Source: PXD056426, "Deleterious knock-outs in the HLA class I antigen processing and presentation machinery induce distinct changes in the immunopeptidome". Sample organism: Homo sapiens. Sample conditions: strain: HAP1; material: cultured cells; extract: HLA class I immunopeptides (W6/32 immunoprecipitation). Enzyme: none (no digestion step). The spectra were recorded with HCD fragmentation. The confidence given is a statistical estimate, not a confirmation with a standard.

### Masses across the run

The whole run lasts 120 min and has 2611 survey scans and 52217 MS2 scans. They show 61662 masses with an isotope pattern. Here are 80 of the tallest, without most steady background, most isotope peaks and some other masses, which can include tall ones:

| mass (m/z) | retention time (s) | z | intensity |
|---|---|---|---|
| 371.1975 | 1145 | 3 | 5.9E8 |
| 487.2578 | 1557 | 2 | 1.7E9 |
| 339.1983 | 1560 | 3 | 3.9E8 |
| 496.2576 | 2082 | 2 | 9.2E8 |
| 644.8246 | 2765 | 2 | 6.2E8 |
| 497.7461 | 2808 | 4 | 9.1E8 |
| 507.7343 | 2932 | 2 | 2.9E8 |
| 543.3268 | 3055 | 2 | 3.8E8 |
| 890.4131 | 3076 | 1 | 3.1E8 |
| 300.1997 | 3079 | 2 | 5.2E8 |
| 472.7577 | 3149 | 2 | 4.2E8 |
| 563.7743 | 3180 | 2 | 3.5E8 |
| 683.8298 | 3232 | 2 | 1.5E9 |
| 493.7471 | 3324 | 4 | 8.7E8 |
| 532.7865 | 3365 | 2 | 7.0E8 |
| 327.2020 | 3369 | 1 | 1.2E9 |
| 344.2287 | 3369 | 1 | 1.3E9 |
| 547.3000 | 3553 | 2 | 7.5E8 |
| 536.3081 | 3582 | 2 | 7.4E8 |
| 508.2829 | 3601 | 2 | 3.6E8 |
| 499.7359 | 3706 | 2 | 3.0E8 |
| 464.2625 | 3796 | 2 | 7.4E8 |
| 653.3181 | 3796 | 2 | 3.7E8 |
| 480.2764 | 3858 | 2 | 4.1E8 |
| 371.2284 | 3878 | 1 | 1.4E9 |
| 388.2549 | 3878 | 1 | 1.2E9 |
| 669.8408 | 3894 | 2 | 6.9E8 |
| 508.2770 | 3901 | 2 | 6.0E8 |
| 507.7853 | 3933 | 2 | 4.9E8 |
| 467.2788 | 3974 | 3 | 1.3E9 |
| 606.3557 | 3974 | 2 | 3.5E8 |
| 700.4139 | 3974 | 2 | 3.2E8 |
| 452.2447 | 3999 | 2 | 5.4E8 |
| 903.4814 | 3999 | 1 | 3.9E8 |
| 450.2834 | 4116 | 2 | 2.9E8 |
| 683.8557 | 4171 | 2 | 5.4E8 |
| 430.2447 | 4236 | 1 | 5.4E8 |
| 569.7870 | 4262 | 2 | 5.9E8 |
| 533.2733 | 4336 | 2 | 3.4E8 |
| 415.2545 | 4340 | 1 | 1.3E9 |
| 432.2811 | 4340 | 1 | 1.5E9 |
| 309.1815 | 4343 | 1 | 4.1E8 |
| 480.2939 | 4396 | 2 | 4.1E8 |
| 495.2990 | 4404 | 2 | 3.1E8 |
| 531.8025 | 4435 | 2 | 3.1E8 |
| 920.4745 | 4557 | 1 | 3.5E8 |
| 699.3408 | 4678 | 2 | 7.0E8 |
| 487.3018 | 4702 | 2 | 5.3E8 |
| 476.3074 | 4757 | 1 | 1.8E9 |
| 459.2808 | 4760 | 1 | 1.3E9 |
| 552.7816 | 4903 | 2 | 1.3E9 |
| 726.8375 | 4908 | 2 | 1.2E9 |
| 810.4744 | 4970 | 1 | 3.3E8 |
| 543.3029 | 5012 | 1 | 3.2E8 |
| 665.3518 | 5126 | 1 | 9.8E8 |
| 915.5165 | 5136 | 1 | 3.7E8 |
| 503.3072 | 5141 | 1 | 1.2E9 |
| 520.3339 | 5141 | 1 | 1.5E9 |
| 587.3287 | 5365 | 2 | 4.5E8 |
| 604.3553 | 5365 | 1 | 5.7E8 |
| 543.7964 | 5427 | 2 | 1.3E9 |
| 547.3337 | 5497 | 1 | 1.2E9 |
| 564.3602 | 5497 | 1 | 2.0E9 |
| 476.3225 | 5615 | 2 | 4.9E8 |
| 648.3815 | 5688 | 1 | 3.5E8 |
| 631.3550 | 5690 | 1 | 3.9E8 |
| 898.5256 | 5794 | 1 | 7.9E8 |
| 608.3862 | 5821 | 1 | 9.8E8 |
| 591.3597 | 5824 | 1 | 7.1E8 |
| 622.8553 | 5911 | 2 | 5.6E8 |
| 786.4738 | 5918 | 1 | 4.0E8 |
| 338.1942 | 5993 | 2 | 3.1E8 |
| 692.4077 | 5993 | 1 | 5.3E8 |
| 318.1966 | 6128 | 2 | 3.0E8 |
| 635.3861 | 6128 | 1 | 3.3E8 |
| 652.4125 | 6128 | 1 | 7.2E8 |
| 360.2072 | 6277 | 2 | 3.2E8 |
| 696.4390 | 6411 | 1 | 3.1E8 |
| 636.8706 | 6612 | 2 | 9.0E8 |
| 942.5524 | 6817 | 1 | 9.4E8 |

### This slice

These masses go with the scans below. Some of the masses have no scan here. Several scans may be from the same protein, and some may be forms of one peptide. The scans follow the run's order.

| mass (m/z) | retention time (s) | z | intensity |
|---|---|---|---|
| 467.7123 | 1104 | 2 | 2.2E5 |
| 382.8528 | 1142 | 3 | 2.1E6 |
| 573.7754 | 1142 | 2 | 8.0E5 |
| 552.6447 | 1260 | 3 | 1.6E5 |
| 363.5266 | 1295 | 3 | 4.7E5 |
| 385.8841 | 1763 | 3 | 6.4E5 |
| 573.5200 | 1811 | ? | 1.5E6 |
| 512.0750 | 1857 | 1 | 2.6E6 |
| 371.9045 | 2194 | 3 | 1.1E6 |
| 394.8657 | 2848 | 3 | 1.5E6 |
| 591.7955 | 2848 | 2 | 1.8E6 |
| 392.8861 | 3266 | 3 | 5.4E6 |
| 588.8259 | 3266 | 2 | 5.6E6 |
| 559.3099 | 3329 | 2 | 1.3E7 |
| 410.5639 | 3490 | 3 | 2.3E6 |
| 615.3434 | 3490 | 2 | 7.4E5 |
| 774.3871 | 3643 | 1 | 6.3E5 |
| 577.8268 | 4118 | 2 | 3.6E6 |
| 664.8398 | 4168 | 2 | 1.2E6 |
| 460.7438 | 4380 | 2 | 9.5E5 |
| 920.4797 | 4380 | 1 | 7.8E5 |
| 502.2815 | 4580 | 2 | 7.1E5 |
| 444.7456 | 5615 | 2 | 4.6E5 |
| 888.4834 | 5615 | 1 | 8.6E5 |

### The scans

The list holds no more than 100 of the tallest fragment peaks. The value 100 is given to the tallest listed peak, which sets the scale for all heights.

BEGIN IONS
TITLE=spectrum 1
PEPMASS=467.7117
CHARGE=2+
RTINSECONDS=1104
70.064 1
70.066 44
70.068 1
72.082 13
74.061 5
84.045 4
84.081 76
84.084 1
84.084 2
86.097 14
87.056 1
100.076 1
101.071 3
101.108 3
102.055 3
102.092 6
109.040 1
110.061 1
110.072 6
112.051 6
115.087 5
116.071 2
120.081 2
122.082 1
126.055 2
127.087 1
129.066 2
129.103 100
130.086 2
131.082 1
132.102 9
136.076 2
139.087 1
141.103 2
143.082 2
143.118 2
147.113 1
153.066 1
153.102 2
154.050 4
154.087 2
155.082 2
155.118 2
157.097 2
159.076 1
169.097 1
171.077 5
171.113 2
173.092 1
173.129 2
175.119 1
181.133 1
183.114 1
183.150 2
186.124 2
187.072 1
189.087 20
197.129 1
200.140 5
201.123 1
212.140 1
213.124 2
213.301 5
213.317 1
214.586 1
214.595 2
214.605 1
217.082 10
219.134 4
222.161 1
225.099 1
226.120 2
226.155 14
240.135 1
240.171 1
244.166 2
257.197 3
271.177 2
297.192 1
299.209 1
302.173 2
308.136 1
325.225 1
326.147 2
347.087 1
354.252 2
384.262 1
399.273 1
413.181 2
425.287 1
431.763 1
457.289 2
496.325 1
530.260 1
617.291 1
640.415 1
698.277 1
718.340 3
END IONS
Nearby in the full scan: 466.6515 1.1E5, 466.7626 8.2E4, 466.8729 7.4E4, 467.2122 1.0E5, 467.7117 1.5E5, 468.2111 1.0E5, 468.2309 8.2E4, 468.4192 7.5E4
Annotation:
y(1) 132.102
y(2) 219.134
y(5) 530.260
y(6) 617.291
y(7) 718.340
b(2) 217.082
y(2)-H2O 201.123
b(7)-H2O 698.277
a(2) 189.087
immonium T 74.061
immonium E-H2O 84.045
immonium L/I 86.097
immonium E 102.055
immonium H 110.072
Plausible peptides:
  SETSHSSSL, good
From: Zinc finger protein 180 (ZNF180, Q9UJW8)

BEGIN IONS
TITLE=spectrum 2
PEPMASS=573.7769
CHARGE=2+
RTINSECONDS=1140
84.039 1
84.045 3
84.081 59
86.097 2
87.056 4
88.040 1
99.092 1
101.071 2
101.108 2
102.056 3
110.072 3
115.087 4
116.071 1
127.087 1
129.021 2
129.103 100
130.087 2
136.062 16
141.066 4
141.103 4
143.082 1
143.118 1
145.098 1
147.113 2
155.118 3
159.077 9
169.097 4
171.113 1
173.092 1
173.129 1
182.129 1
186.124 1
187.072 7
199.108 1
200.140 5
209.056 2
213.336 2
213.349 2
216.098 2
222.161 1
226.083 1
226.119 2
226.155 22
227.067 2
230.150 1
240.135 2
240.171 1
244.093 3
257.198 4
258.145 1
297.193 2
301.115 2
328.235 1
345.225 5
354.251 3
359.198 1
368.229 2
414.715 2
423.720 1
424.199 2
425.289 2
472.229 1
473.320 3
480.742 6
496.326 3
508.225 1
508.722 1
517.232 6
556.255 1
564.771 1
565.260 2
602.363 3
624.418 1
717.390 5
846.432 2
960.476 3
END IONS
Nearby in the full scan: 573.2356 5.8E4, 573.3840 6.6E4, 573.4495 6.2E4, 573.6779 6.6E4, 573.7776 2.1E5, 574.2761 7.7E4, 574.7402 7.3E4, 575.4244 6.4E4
Annotation:
y(3) 345.225
y(4) 473.320
y(5) 602.363
y(6) 717.390
y(6)^2 359.198
y(7) 846.432
y(7)^2 423.720
y(8) 960.476
y(8)^2 480.742
b(2) 187.072
b(3) 301.115
b(9)^2 508.225
y(7)-H2O^2 414.715
y(8)-NH3^2 472.229
a(2) 159.077
parent-H2O^2 564.771
parent-NH3^2 565.260
immonium E-H2O 84.045
immonium K-NH3 84.081
immonium L/I 86.097
immonium N 87.056
immonium D 88.040
immonium K 101.108
immonium E 102.056
b(9)^2+i 508.722
Plausible peptides:
  GENEDEKGRL, firm
From: TELO2-interacting protein 2 (TTI2, Q6NXR4)

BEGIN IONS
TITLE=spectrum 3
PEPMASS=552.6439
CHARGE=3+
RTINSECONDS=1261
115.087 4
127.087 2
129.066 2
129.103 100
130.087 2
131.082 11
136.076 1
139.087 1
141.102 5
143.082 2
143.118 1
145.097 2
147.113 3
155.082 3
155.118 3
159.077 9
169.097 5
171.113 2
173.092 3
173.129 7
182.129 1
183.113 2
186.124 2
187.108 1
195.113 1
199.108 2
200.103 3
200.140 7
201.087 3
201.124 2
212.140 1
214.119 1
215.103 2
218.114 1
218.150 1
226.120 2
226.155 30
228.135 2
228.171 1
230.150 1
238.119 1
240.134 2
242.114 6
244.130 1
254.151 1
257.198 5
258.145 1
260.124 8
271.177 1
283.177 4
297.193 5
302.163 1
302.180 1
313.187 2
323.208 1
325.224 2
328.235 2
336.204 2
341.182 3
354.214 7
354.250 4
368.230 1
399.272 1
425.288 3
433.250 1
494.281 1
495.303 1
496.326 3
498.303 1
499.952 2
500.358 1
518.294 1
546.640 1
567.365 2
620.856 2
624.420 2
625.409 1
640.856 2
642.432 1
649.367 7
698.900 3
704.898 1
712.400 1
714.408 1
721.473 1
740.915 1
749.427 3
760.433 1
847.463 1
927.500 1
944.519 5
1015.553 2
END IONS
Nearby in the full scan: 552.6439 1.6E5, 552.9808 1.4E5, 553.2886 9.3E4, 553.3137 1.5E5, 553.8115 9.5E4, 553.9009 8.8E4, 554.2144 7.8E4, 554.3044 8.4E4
Annotation:
y(2) 218.114
y(5) 518.294
y(8) 760.433
y(9) 847.463
y(10) 944.519
y(11) 1015.553
y(13)^2 620.856
y(14)^2 649.367
y(15)^2 698.900
y(16)^2 749.427
y(16)^3 499.952
b(2) 159.077
b(3) 260.124
b(8) 712.400
y(2)-H2O 200.103
y(2)-NH3 201.087
y(10)-NH3 927.500
y(14)-NH3^2 640.856
y(16)-NH3^2 740.915
b(3)-H2O 242.114
b(4)-H2O 341.182
a(2) 131.082
parent-H2O^3 546.640
int TVG-H2O 240.134
int VGP 254.151
int TVG 258.145
int GPK 283.177
int PKA 297.193
int KKA 328.235
int GPKA 354.214
Plausible peptides:
  SATVGPKAPSGGKKATQA, firm
From: Histone H2AX (H2AX, P16104)

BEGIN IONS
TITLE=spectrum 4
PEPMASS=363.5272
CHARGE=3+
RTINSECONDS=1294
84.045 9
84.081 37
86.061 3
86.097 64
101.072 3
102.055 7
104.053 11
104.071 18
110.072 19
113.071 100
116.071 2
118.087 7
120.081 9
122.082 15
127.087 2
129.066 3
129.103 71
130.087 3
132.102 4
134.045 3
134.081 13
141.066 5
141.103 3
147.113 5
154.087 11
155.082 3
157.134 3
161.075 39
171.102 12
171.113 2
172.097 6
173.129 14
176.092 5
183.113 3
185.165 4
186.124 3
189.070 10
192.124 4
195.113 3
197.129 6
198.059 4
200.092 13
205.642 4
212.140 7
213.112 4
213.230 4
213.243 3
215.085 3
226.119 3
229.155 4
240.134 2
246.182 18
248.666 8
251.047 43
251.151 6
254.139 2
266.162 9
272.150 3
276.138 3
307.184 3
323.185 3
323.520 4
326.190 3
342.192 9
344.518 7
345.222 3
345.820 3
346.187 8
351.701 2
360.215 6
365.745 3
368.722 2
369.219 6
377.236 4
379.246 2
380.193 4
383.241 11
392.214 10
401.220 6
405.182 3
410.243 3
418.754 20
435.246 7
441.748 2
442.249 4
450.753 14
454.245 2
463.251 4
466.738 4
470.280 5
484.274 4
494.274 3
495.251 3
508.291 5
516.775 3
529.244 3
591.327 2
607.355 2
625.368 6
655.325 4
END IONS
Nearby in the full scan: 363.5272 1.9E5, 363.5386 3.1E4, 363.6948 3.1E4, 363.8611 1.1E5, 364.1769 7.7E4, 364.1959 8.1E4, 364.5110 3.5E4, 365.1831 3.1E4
Annotation:
y(1) 118.087
y(2) 246.182
y(3) 383.241
y(3)^2 192.124
y(4)^2 248.666
y(5) 625.368
y(6)^2 377.236
y(7)^2 450.753
y(8)^3 344.518
b(2) 189.070
y(2)-NH3 229.155
y(5)-H2O 607.355
y(6)-NH3^2 368.722
y(7)-CH4SO^2 418.754
y(7)-H2O^2 441.748
b(5)-CH4SO 529.244
a(2) 161.075
parent-CH4SO^3 342.192
int LHK 379.246
int ELH 380.193
int M[Oxidation]KE 405.182
int KELH 508.291
immonium E-H2O 84.045
immonium K-NH3 84.081
immonium L/I 86.097
immonium E 102.055
immonium M 104.053
immonium H 110.072
Plausible peptides:
  GMM[Oxidation]KELHKV, firm
From: Probable E3 ubiquitin-protein ligase HERC6 (HERC6, Q8IVU3)

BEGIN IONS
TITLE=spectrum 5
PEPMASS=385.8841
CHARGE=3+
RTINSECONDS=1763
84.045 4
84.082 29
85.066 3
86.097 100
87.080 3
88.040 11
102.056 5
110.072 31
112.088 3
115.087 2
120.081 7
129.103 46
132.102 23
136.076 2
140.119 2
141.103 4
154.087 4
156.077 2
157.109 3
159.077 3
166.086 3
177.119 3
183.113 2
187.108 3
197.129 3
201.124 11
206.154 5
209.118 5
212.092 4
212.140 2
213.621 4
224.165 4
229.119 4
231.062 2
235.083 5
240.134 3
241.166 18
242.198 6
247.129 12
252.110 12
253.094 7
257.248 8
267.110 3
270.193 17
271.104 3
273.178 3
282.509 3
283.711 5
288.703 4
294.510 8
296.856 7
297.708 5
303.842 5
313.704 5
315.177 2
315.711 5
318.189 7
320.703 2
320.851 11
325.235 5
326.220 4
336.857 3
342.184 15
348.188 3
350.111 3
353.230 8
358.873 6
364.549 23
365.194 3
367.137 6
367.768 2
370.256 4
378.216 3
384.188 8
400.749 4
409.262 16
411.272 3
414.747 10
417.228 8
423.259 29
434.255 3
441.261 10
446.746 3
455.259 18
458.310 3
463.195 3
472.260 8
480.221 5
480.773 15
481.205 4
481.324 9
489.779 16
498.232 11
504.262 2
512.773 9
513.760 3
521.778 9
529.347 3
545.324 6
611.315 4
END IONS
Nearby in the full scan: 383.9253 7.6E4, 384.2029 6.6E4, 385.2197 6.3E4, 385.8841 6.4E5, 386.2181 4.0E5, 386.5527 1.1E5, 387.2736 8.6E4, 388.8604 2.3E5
Annotation:
y(1) 132.102
y(2) 247.129
y(3) 384.188
y(4) 498.232
y(5) 611.315
b(2) 270.193
b(3) 417.228
b(3)^2 209.118
b(4) 545.324
b(7)^2 455.259
b(8)^2 512.773
y(2)-H2O 229.119
y(4)-H2O 480.221
y(4)-NH3 481.205
b(3)-CH4SO 353.230
b(4)-CH4SO 481.324
b(5)-H2O^2 320.703
b(6)-NH3^2 378.216
b(7)-NH3^2 446.746
b(8)-NH3^2 504.262
a(2) 242.198
parent-CH4SO^3 364.549
int INH 365.194
int NHD 367.137
immonium K-NH3 84.082
immonium L/I 86.097
immonium D 88.040
immonium H 110.072
immonium R-NH3 112.088
Plausible peptides:
  RLM[Oxidation]KINHDL, firm
From: RILP-like protein 1 (RILPL1, Q5EBL4)

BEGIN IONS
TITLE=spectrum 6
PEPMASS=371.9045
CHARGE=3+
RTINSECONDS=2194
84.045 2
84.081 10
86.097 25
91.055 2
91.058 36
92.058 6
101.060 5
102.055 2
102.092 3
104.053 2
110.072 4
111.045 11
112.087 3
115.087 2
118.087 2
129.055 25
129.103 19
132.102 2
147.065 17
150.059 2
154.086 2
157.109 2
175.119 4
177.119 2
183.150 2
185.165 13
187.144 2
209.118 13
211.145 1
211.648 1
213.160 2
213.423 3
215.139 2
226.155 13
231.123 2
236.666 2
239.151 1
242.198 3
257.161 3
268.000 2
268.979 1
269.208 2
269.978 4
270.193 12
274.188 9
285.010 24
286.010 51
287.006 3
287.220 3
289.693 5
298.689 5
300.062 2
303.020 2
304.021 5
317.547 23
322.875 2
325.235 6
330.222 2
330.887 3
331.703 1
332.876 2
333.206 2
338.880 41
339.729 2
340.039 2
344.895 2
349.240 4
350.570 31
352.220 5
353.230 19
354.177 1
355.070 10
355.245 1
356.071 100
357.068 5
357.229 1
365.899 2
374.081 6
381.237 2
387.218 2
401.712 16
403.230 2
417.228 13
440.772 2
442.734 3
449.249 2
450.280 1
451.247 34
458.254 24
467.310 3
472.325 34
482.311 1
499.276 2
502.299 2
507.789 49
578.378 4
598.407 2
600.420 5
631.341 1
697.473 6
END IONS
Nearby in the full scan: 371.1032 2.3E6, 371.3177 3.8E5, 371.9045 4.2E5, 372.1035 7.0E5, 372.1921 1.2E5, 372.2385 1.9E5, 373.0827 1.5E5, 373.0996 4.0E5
Annotation:
y(1) 118.087
y(2) 274.188
y(4) 472.325
y(4)^2 236.666
y(5) 600.420
y(6) 697.473
y(6)^2 349.240
b(2) 270.193
b(3) 417.228
b(3)^2 209.118
y(2)-NH3 257.161
y(3)-H2O 355.245
b(3)-CH4SO 353.230
b(4)-CH4SO 450.280
b(5)-CH4SO 578.378
a(2) 242.198
parent-CH4SO^3 350.570
parent-H2O^3 365.899
immonium K-NH3 84.081
immonium L/I 86.097
immonium M 104.053
immonium R-NH3 112.087
Plausible peptides:
  RLM[Oxidation]PKVVRV, firm
From: RILP-like protein 1 (RILPL1, Q5EBL4)

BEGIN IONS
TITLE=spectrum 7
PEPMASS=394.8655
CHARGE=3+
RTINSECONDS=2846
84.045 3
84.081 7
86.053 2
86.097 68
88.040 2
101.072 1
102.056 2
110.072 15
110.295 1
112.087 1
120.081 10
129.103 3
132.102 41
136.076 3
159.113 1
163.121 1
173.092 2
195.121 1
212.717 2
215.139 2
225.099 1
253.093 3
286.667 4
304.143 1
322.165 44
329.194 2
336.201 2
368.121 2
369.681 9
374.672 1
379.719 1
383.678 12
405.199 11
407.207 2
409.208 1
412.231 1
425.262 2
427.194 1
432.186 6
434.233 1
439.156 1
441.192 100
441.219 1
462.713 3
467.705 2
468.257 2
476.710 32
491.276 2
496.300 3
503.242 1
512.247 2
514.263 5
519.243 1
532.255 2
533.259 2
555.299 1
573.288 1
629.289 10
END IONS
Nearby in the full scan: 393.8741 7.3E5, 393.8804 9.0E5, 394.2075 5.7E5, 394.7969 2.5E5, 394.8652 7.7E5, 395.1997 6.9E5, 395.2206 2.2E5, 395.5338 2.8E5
Annotation:
y(1) 132.102
b(4) 514.263
b(5) 629.289
b(6)^2 383.678
b(7)^2 441.192
b(8)^2 476.710
b(6)-H2O^2 374.672
b(7)-H2O^2 432.186
b(8)-H2O^2 467.705
int DH-CO 225.099
int DH 253.093
int DDH 368.121
int DHDA 439.156
immonium E-H2O 84.045
immonium L/I 86.097
immonium D 88.040
immonium E 102.056
immonium H 110.072
immonium R-NH3 112.087
Plausible peptides:
  REIDDHDAVL, firm
From: Beta-galactoside alpha-2,6-sialyltransferase 1 (ST6GAL1, P15907)

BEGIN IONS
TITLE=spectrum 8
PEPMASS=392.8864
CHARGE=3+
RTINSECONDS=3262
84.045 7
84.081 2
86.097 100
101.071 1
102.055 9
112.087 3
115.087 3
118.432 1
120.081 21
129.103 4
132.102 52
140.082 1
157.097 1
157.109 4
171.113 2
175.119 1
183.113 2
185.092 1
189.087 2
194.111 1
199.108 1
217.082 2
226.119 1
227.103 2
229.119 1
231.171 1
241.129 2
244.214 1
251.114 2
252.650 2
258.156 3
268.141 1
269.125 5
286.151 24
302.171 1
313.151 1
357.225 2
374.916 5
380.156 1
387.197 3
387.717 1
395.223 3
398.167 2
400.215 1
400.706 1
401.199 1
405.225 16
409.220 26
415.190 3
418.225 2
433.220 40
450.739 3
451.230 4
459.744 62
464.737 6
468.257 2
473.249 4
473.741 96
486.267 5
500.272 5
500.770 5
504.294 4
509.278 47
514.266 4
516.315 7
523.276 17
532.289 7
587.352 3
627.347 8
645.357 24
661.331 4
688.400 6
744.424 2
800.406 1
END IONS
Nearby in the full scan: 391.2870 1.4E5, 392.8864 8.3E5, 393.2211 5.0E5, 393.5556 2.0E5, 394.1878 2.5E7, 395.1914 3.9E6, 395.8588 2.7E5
Annotation:
y(1) 132.102
y(2) 231.171
y(4) 516.315
y(5) 645.357
y(6) 744.424
b(2) 286.151
b(3) 433.220
b(4) 532.289
b(5) 661.331
b(6)^2 409.220
b(7)^2 473.741
b(8)^2 523.276
y(5)-H2O 627.347
b(2)-H2O 268.141
b(2)-NH3 269.125
b(6)-NH3 800.406
b(6)-H2O^2 400.215
b(6)-NH3^2 400.706
b(7)-H2O^2 464.737
b(8)-H2O^2 514.266
a(2) 258.156
a(3) 405.225
a(4) 504.294
int VE 229.119
immonium E-H2O 84.045
immonium L/I 86.097
immonium E 102.055
immonium R-NH3 112.087
immonium F 120.081
Plausible peptides:
  REFVEREVI, firm
From: Large ribosomal subunit protein mL43 (MRPL43, Q8N983)

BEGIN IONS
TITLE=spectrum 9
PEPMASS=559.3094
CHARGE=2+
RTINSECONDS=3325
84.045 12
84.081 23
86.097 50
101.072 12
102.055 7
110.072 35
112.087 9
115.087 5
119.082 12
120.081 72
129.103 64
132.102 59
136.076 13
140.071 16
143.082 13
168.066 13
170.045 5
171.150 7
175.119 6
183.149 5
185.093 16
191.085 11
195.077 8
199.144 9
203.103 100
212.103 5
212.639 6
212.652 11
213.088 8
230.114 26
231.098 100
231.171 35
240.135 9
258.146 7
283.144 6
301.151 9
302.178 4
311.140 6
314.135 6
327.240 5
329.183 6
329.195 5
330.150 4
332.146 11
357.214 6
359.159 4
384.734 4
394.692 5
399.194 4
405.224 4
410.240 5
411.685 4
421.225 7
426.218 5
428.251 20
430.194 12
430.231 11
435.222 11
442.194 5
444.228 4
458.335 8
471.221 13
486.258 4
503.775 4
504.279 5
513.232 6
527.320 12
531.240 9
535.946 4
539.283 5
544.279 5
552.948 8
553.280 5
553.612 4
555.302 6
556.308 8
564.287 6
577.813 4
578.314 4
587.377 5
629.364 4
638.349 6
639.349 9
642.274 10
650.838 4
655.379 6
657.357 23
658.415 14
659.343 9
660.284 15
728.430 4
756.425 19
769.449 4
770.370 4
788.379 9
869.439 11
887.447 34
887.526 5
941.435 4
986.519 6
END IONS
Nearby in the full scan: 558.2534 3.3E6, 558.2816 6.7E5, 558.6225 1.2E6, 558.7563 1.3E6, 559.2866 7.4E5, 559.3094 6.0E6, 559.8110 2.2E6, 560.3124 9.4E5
Annotation:
y(1) 132.102
y(2) 231.171
y(4) 458.335
y(5) 587.377
y(6) 658.415
y(8) 887.526
b(2) 231.098
b(3) 332.146
b(5) 531.240
b(6) 660.284
b(7) 788.379
b(7)^2 394.692
b(8) 887.447
b(8)^2 444.228
b(9) 986.519
y(7)-NH3 769.449
y(7)-H2O^2 384.734
b(2)-H2O 213.088
b(3)-H2O 314.135
b(4)-H2O 442.194
b(5)-H2O 513.232
b(6)-H2O 642.274
b(7)-H2O 770.370
b(8)-H2O 869.439
b(8)-H2O^2 435.222
a(2) 203.103
int VV-CO 171.150
int VV 199.144
int TQ-H2O 212.103
int TQ 230.114
int EK-H2O 240.135
int EK 258.146
int TQA 301.151
int KVV 327.240
int AEK 329.183
int EKV 357.214
int ETQ 359.159
int AEKV 428.251
int ETQA 430.194
immonium E-H2O 84.045
immonium K-NH3 84.081
immonium L/I 86.097
immonium Q 101.072
immonium E 102.055
Plausible peptides:
  TETQAEKVVL, firm
From: Golgi-associated PDZ and coiled-coil motif-containing protein (GOPC, Q9HD26)

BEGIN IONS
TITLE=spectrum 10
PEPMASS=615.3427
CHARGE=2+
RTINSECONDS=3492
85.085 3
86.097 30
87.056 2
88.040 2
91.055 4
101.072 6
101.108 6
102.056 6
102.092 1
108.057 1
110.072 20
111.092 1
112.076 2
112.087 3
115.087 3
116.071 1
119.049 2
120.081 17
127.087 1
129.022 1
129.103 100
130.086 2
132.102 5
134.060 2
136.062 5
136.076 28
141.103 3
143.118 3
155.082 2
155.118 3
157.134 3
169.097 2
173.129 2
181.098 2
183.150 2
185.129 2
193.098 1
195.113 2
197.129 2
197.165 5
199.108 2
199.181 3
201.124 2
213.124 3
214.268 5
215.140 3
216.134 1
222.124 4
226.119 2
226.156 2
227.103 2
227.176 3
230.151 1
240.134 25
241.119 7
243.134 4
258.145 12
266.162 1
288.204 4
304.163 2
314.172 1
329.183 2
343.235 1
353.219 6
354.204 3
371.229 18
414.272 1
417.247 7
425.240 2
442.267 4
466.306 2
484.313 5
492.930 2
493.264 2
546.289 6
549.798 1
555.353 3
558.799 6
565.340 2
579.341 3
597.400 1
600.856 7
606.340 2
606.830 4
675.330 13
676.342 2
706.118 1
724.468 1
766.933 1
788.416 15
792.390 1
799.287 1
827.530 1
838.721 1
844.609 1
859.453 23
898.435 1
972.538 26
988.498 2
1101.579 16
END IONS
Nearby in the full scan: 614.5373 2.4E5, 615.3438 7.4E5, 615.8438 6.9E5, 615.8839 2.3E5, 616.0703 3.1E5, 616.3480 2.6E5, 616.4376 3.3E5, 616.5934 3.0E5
Annotation:
y(1) 132.102
y(2) 288.204
y(3) 417.247
y(4) 546.289
y(5) 675.330
y(6) 788.416
y(7) 859.453
y(8) 972.538
y(9) 1101.579
b(2) 258.145
b(3) 371.229
b(4) 442.267
b(5) 555.353
b(9)^2 549.798
b(2)-H2O 240.134
b(2)-NH3 241.119
b(3)-H2O 353.219
b(3)-NH3 354.204
b(4)-NH3 425.240
a(1) 101.108
a(2) 230.151
a(3) 343.235
a(4) 414.272
parent-H2O^2 606.340
parent-NH3^2 606.830
int LA-CO 157.134
int LA 185.129
int EL-CO 215.140
int EL 243.134
int ELA 314.172
immonium L/I 86.097
immonium E 102.056
immonium R-NH3 112.087
Plausible peptides:
  KELALEEERL, firm
From: Beclin-1 (BECN1, Q14457)

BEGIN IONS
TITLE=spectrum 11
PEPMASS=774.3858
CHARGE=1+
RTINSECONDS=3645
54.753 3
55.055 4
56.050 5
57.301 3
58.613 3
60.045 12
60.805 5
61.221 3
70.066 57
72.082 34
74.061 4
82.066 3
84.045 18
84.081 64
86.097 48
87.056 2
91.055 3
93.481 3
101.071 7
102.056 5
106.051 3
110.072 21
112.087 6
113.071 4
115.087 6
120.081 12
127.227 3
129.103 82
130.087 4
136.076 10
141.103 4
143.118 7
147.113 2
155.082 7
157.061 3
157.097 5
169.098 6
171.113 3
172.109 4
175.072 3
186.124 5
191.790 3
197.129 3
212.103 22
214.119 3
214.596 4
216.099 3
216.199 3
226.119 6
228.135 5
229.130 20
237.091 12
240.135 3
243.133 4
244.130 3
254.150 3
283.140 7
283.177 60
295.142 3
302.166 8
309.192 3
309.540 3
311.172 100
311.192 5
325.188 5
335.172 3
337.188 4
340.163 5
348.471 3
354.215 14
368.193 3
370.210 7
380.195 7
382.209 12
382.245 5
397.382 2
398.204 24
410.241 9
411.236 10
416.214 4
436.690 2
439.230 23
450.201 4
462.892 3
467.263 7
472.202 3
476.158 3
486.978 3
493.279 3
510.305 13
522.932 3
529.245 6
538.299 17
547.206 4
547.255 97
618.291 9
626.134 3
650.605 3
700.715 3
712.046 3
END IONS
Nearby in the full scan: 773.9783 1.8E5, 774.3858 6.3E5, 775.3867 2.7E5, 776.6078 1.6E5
Annotation:
y(2) 237.091
y(5) 450.201
y(6) 547.255
y(7) 618.291
b(2) 157.097
b(3) 228.135
b(4) 325.188
b(5) 382.209
b(6) 439.230
b(7) 538.299
y(6)-H2O 529.245
a(2) 129.103
a(5) 354.215
a(6) 411.236
a(7) 510.305
int PGG 212.103
int GGV 214.119
int GAP 226.119
int GVS 244.130
int GAPG 283.140
int PGGV 311.172
int PGGVS 398.204
immonium S 60.045
immonium P 70.066
immonium V 72.082
Plausible peptides:
  VGAPGGVSM, firm
From: Golgi-associated PDZ and coiled-coil motif-containing protein (GOPC, Q9HD26)

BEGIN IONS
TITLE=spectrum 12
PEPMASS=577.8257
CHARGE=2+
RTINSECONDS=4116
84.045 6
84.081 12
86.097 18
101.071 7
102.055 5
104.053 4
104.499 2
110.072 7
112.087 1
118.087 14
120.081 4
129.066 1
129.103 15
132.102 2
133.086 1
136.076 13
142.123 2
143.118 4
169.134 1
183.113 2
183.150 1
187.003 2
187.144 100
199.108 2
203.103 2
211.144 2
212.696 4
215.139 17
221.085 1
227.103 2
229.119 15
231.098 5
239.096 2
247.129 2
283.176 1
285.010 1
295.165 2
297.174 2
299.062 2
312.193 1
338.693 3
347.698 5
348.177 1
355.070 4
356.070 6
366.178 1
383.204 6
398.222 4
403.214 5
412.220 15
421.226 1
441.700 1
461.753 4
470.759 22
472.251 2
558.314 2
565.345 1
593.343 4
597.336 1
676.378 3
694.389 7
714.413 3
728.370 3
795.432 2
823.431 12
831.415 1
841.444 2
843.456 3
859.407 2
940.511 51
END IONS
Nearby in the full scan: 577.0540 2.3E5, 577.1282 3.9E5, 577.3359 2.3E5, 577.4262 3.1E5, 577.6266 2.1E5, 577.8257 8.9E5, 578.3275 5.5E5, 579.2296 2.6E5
Annotation:
y(1) 118.087
y(2) 247.129
y(3) 348.177
y(5) 558.314
y(6) 714.413
y(7) 843.456
y(8) 940.511
y(8)^2 470.759
b(2) 215.139
b(3) 312.193
b(5) 597.336
b(6) 694.389
b(6)^2 347.698
y(2)-H2O 229.119
y(8)-H2O^2 461.753
b(6)-H2O 676.378
b(6)-H2O^2 338.693
a(2) 187.144
int LP-CO 183.150
int PE-CO 199.108
int TE-CO 203.103
int LP 211.144
int PE 227.103
int TE 231.098
int PER 383.204
int PERPL 593.343
immonium E-H2O 84.045
immonium L/I 86.097
immonium E 102.055
immonium R-NH3 112.087
Plausible peptides:
  TLPERPLTEV, firm
From: Serine/threonine-protein phosphatase 1 regulatory subunit 10 (PPP1R10, Q96QC0)

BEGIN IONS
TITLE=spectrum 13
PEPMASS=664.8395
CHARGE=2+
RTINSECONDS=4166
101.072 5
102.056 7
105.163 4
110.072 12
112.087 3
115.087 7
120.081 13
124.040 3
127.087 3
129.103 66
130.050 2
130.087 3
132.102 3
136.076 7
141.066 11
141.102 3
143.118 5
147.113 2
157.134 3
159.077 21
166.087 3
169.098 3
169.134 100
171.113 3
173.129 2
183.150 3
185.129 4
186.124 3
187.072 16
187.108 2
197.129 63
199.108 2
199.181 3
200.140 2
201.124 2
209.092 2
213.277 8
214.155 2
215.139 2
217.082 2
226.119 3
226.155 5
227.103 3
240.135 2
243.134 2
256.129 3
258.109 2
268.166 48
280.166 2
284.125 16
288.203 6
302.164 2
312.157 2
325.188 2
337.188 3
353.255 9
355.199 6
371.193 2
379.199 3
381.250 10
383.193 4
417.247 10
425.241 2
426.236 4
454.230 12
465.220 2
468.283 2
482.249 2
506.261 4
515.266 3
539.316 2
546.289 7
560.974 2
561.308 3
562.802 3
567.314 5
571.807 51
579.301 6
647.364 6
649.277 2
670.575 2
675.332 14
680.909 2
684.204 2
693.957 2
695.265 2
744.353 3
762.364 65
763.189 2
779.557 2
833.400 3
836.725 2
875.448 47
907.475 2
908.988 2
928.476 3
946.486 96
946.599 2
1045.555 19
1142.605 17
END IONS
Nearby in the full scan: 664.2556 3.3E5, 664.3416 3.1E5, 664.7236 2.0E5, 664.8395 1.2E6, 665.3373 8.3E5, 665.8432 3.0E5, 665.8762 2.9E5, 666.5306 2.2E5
Annotation:
y(1) 132.102
y(2) 288.203
y(3) 417.247
y(4) 546.289
y(5) 675.332
y(6) 762.364
y(7) 875.448
y(8) 946.486
y(9) 1045.555
y(10) 1142.605
y(10)^2 571.807
b(2) 187.072
b(3) 284.125
b(4) 383.193
b(5) 454.230
b(6) 567.314
y(6)-H2O 744.353
y(8)-H2O 928.476
y(10)-H2O^2 562.802
a(2) 159.077
a(3) 256.129
a(4) 355.199
a(5) 426.236
a(6) 539.316
int VA-CO 143.118
int AL-CO 157.134
int PV-CO 169.134
int VA 171.113
int LS-CO 173.129
int AL 185.129
int PV 197.129
int EP-CO 199.108
int LS 201.124
int EP-H2O 209.092
int SE 217.082
int EP 227.103
int PVA 268.166
int PVAL 381.250
int PVALS 468.283
immonium E 102.056
immonium R-NH3 112.087
Plausible peptides:
  GEPVALSEEERL, firm
From: Splicing factor 3B subunit 2 (SF3B2, Q13435)

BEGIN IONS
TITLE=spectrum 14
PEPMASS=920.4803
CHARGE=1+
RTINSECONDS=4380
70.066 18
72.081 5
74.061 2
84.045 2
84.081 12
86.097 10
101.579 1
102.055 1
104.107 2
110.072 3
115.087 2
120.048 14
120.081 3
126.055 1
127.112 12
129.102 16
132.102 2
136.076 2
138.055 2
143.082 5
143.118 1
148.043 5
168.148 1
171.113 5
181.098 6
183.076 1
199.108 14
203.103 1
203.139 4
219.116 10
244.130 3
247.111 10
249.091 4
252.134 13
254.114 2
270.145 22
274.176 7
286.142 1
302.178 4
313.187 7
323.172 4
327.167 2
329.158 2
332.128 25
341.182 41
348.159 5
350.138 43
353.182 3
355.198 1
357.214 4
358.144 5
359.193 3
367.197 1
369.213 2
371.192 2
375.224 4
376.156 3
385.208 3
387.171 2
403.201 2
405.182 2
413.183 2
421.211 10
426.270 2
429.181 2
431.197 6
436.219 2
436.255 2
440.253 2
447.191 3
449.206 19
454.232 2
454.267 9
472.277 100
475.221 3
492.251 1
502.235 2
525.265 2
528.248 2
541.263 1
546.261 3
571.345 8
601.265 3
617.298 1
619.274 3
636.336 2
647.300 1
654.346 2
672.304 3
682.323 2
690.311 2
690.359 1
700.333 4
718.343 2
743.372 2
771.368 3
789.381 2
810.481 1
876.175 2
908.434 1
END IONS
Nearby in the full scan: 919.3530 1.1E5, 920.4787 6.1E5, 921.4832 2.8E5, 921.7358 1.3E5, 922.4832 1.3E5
Annotation:
y(1) 132.102
y(2) 203.139
y(3) 274.176
y(4) 375.224
y(5) 472.277
y(6) 571.345
b(2) 203.103
b(3) 350.138
b(4) 449.206
b(5) 546.261
b(7) 718.343
b(8) 789.381
y(4)-H2O 357.214
y(5)-H2O 454.267
b(3)-CH4SO 286.142
b(4)-CH4SO 385.208
b(4)-H2O 431.197
b(5)-H2O 528.248
b(7)-CH4SO 654.346
b(7)-H2O 700.333
b(8)-H2O 771.368
a(1) 74.061
a(4) 421.211
int AA-CO 115.087
int AA 143.082
int PT-CO 171.113
int PT-H2O 181.098
int PT 199.108
int M[Oxidation]V-CO 219.116
int TAA 244.130
int M[Oxidation]V 247.111
int TM[Oxidation] 249.091
int PTA-H2O 252.134
int PTA 270.145
int PTAA 341.182
int TM[Oxidation]V 348.159
int VPTA 369.213
immonium P 70.066
immonium V 72.081
immonium L/I 86.097
Plausible peptides:
  TTM[Oxidation]VPTAAL, firm
From: GPI-anchor transamidase component GPAA1 (GPAA1, O43292)

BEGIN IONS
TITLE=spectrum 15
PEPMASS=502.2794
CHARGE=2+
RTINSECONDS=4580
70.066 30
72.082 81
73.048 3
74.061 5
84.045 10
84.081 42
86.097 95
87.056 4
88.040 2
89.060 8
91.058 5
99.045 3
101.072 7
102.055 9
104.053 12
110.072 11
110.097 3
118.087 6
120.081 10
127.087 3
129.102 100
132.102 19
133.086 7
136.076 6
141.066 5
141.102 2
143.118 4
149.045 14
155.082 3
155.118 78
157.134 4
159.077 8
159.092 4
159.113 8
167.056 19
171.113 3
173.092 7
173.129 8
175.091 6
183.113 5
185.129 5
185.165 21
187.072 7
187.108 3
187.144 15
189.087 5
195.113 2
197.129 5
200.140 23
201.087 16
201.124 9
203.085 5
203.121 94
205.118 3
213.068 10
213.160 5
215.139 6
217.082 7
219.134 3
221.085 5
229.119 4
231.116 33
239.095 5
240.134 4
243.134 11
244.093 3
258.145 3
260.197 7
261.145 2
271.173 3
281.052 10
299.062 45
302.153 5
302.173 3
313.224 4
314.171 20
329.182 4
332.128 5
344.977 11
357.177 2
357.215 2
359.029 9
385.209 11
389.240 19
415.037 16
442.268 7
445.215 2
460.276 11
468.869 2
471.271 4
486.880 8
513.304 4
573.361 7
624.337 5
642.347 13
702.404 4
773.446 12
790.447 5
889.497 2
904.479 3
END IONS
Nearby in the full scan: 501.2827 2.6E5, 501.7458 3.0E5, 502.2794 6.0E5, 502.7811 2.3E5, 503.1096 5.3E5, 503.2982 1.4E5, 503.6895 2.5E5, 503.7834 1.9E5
Annotation:
y(1) 132.102
y(2) 261.145
y(3) 389.240
y(4) 460.276
y(5) 573.361
y(6) 702.404
y(7) 773.446
y(8) 904.479
b(2) 231.116
b(3) 302.153
y(2)-H2O 243.134
y(4)-H2O 442.268
a(2) 203.121
int LAK 313.224
int AEL 314.171
int AKE 329.182
int MAE 332.128
int AELA 385.209
int MAEL 445.215
immonium V 72.082
immonium E-H2O 84.045
immonium K-NH3 84.081
immonium L/I 86.097
immonium E 102.055
immonium M 104.053
Plausible peptides:
  VMAELAKEL, firm
From: Glutaredoxin-3 (GLRX3, O76003)

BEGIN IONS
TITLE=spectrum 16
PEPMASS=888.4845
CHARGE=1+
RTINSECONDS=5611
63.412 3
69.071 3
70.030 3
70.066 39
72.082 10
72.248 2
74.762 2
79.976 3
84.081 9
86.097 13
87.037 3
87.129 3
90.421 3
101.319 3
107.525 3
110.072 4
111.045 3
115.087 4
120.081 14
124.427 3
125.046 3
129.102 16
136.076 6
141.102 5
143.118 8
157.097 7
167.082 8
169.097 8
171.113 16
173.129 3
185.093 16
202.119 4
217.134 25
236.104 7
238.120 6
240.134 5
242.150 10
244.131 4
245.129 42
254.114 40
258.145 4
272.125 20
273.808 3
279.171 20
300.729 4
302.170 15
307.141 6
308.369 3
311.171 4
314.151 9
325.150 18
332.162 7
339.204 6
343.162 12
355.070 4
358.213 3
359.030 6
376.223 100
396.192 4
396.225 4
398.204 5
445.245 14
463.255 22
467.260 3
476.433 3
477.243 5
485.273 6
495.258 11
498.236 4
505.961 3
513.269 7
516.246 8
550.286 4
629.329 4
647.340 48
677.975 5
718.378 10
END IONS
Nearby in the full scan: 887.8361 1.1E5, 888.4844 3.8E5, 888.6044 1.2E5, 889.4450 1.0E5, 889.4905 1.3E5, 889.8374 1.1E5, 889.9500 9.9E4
Annotation:
y(2) 279.171
y(3) 376.223
y(4) 463.255
y(5) 550.286
y(6) 647.340
y(7) 718.378
b(2) 171.113
b(3) 242.150
b(4) 339.204
b(6) 513.269
y(3)-H2O 358.213
y(4)-H2O 445.245
y(6)-H2O 629.329
b(6)-H2O 495.258
a(2) 143.118
a(6) 485.273
int AP-CO 141.102
int PS-CO 157.097
int PS-H2O 167.082
int AP 169.097
int PS 185.093
int PF-CO 217.134
int PF 245.129
int PSS-H2O 254.114
int PSS 272.125
int SPF-H2O 314.151
int SPF 332.162
int APSS 343.162
int PSSPF 516.246
immonium P 70.066
immonium V 72.082
immonium L/I 86.097
immonium F 120.081
Plausible peptides:
  AVAPSSPFL, firm
From: RAB6A-GEF complex partner protein 2 (RGP1, Q92546)

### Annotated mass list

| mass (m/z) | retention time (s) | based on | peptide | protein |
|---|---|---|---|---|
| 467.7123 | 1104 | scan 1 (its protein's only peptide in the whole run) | SETSHSSSL | ZNF180 (rests on one peptide) |
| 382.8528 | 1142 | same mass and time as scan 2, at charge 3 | GENEDEKGRL | TTI2 |
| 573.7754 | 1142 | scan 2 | GENEDEKGRL | TTI2 |
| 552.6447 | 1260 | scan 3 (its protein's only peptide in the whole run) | SATVGPKAPSGGKKATQA | H2AX (rests on one peptide) |
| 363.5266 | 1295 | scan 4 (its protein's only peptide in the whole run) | GMM[Oxidation]KELHKV | HERC6 (rests on one peptide) |
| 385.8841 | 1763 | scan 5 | RLM[Oxidation]KINHDL | RILPL1 |
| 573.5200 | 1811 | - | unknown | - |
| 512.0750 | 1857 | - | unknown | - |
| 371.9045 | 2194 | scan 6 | RLM[Oxidation]PKVVRV | RILPL1 |
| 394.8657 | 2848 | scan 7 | REIDDHDAVL | ST6GAL1 |
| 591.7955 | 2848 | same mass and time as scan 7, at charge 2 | REIDDHDAVL | ST6GAL1 |
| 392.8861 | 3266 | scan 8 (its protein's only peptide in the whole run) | REFVEREVI | MRPL43 (rests on one peptide) |
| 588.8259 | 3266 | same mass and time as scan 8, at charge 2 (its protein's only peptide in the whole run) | REFVEREVI | MRPL43 (rests on one peptide) |
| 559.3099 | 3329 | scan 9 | TETQAEKVVL | GOPC |
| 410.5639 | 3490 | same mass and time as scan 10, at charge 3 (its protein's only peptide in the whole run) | KELALEEERL | BECN1 (rests on one peptide) |
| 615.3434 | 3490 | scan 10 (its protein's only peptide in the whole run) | KELALEEERL | BECN1 (rests on one peptide) |
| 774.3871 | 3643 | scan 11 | VGAPGGVSM | GOPC |
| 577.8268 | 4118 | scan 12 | TLPERPLTEV | PPP1R10 |
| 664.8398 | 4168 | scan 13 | GEPVALSEEERL | SF3B2 |
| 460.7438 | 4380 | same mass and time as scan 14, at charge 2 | TTM[Oxidation]VPTAAL | GPAA1 |
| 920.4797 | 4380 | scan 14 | TTM[Oxidation]VPTAAL | GPAA1 |
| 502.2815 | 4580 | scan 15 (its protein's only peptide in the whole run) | VMAELAKEL | GLRX3 (rests on one peptide) |
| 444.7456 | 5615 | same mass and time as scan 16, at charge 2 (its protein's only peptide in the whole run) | AVAPSSPFL | RGP1 (rests on one peptide) |
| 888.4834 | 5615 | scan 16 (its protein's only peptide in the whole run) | AVAPSSPFL | RGP1 (rests on one peptide) |

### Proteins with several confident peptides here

- Scans 5 and 6: 2 peptides of RILP-like protein 1 (RILPL1, Q5EBL4). These scans cover residues 52-60 and 200-208 of its 403 residues.
- Scans 9 and 11: 2 peptides of Golgi-associated PDZ and coiled-coil motif-containing protein (GOPC, Q9HD26). These scans cover residues 22-30 and 106-115 of its 462 residues.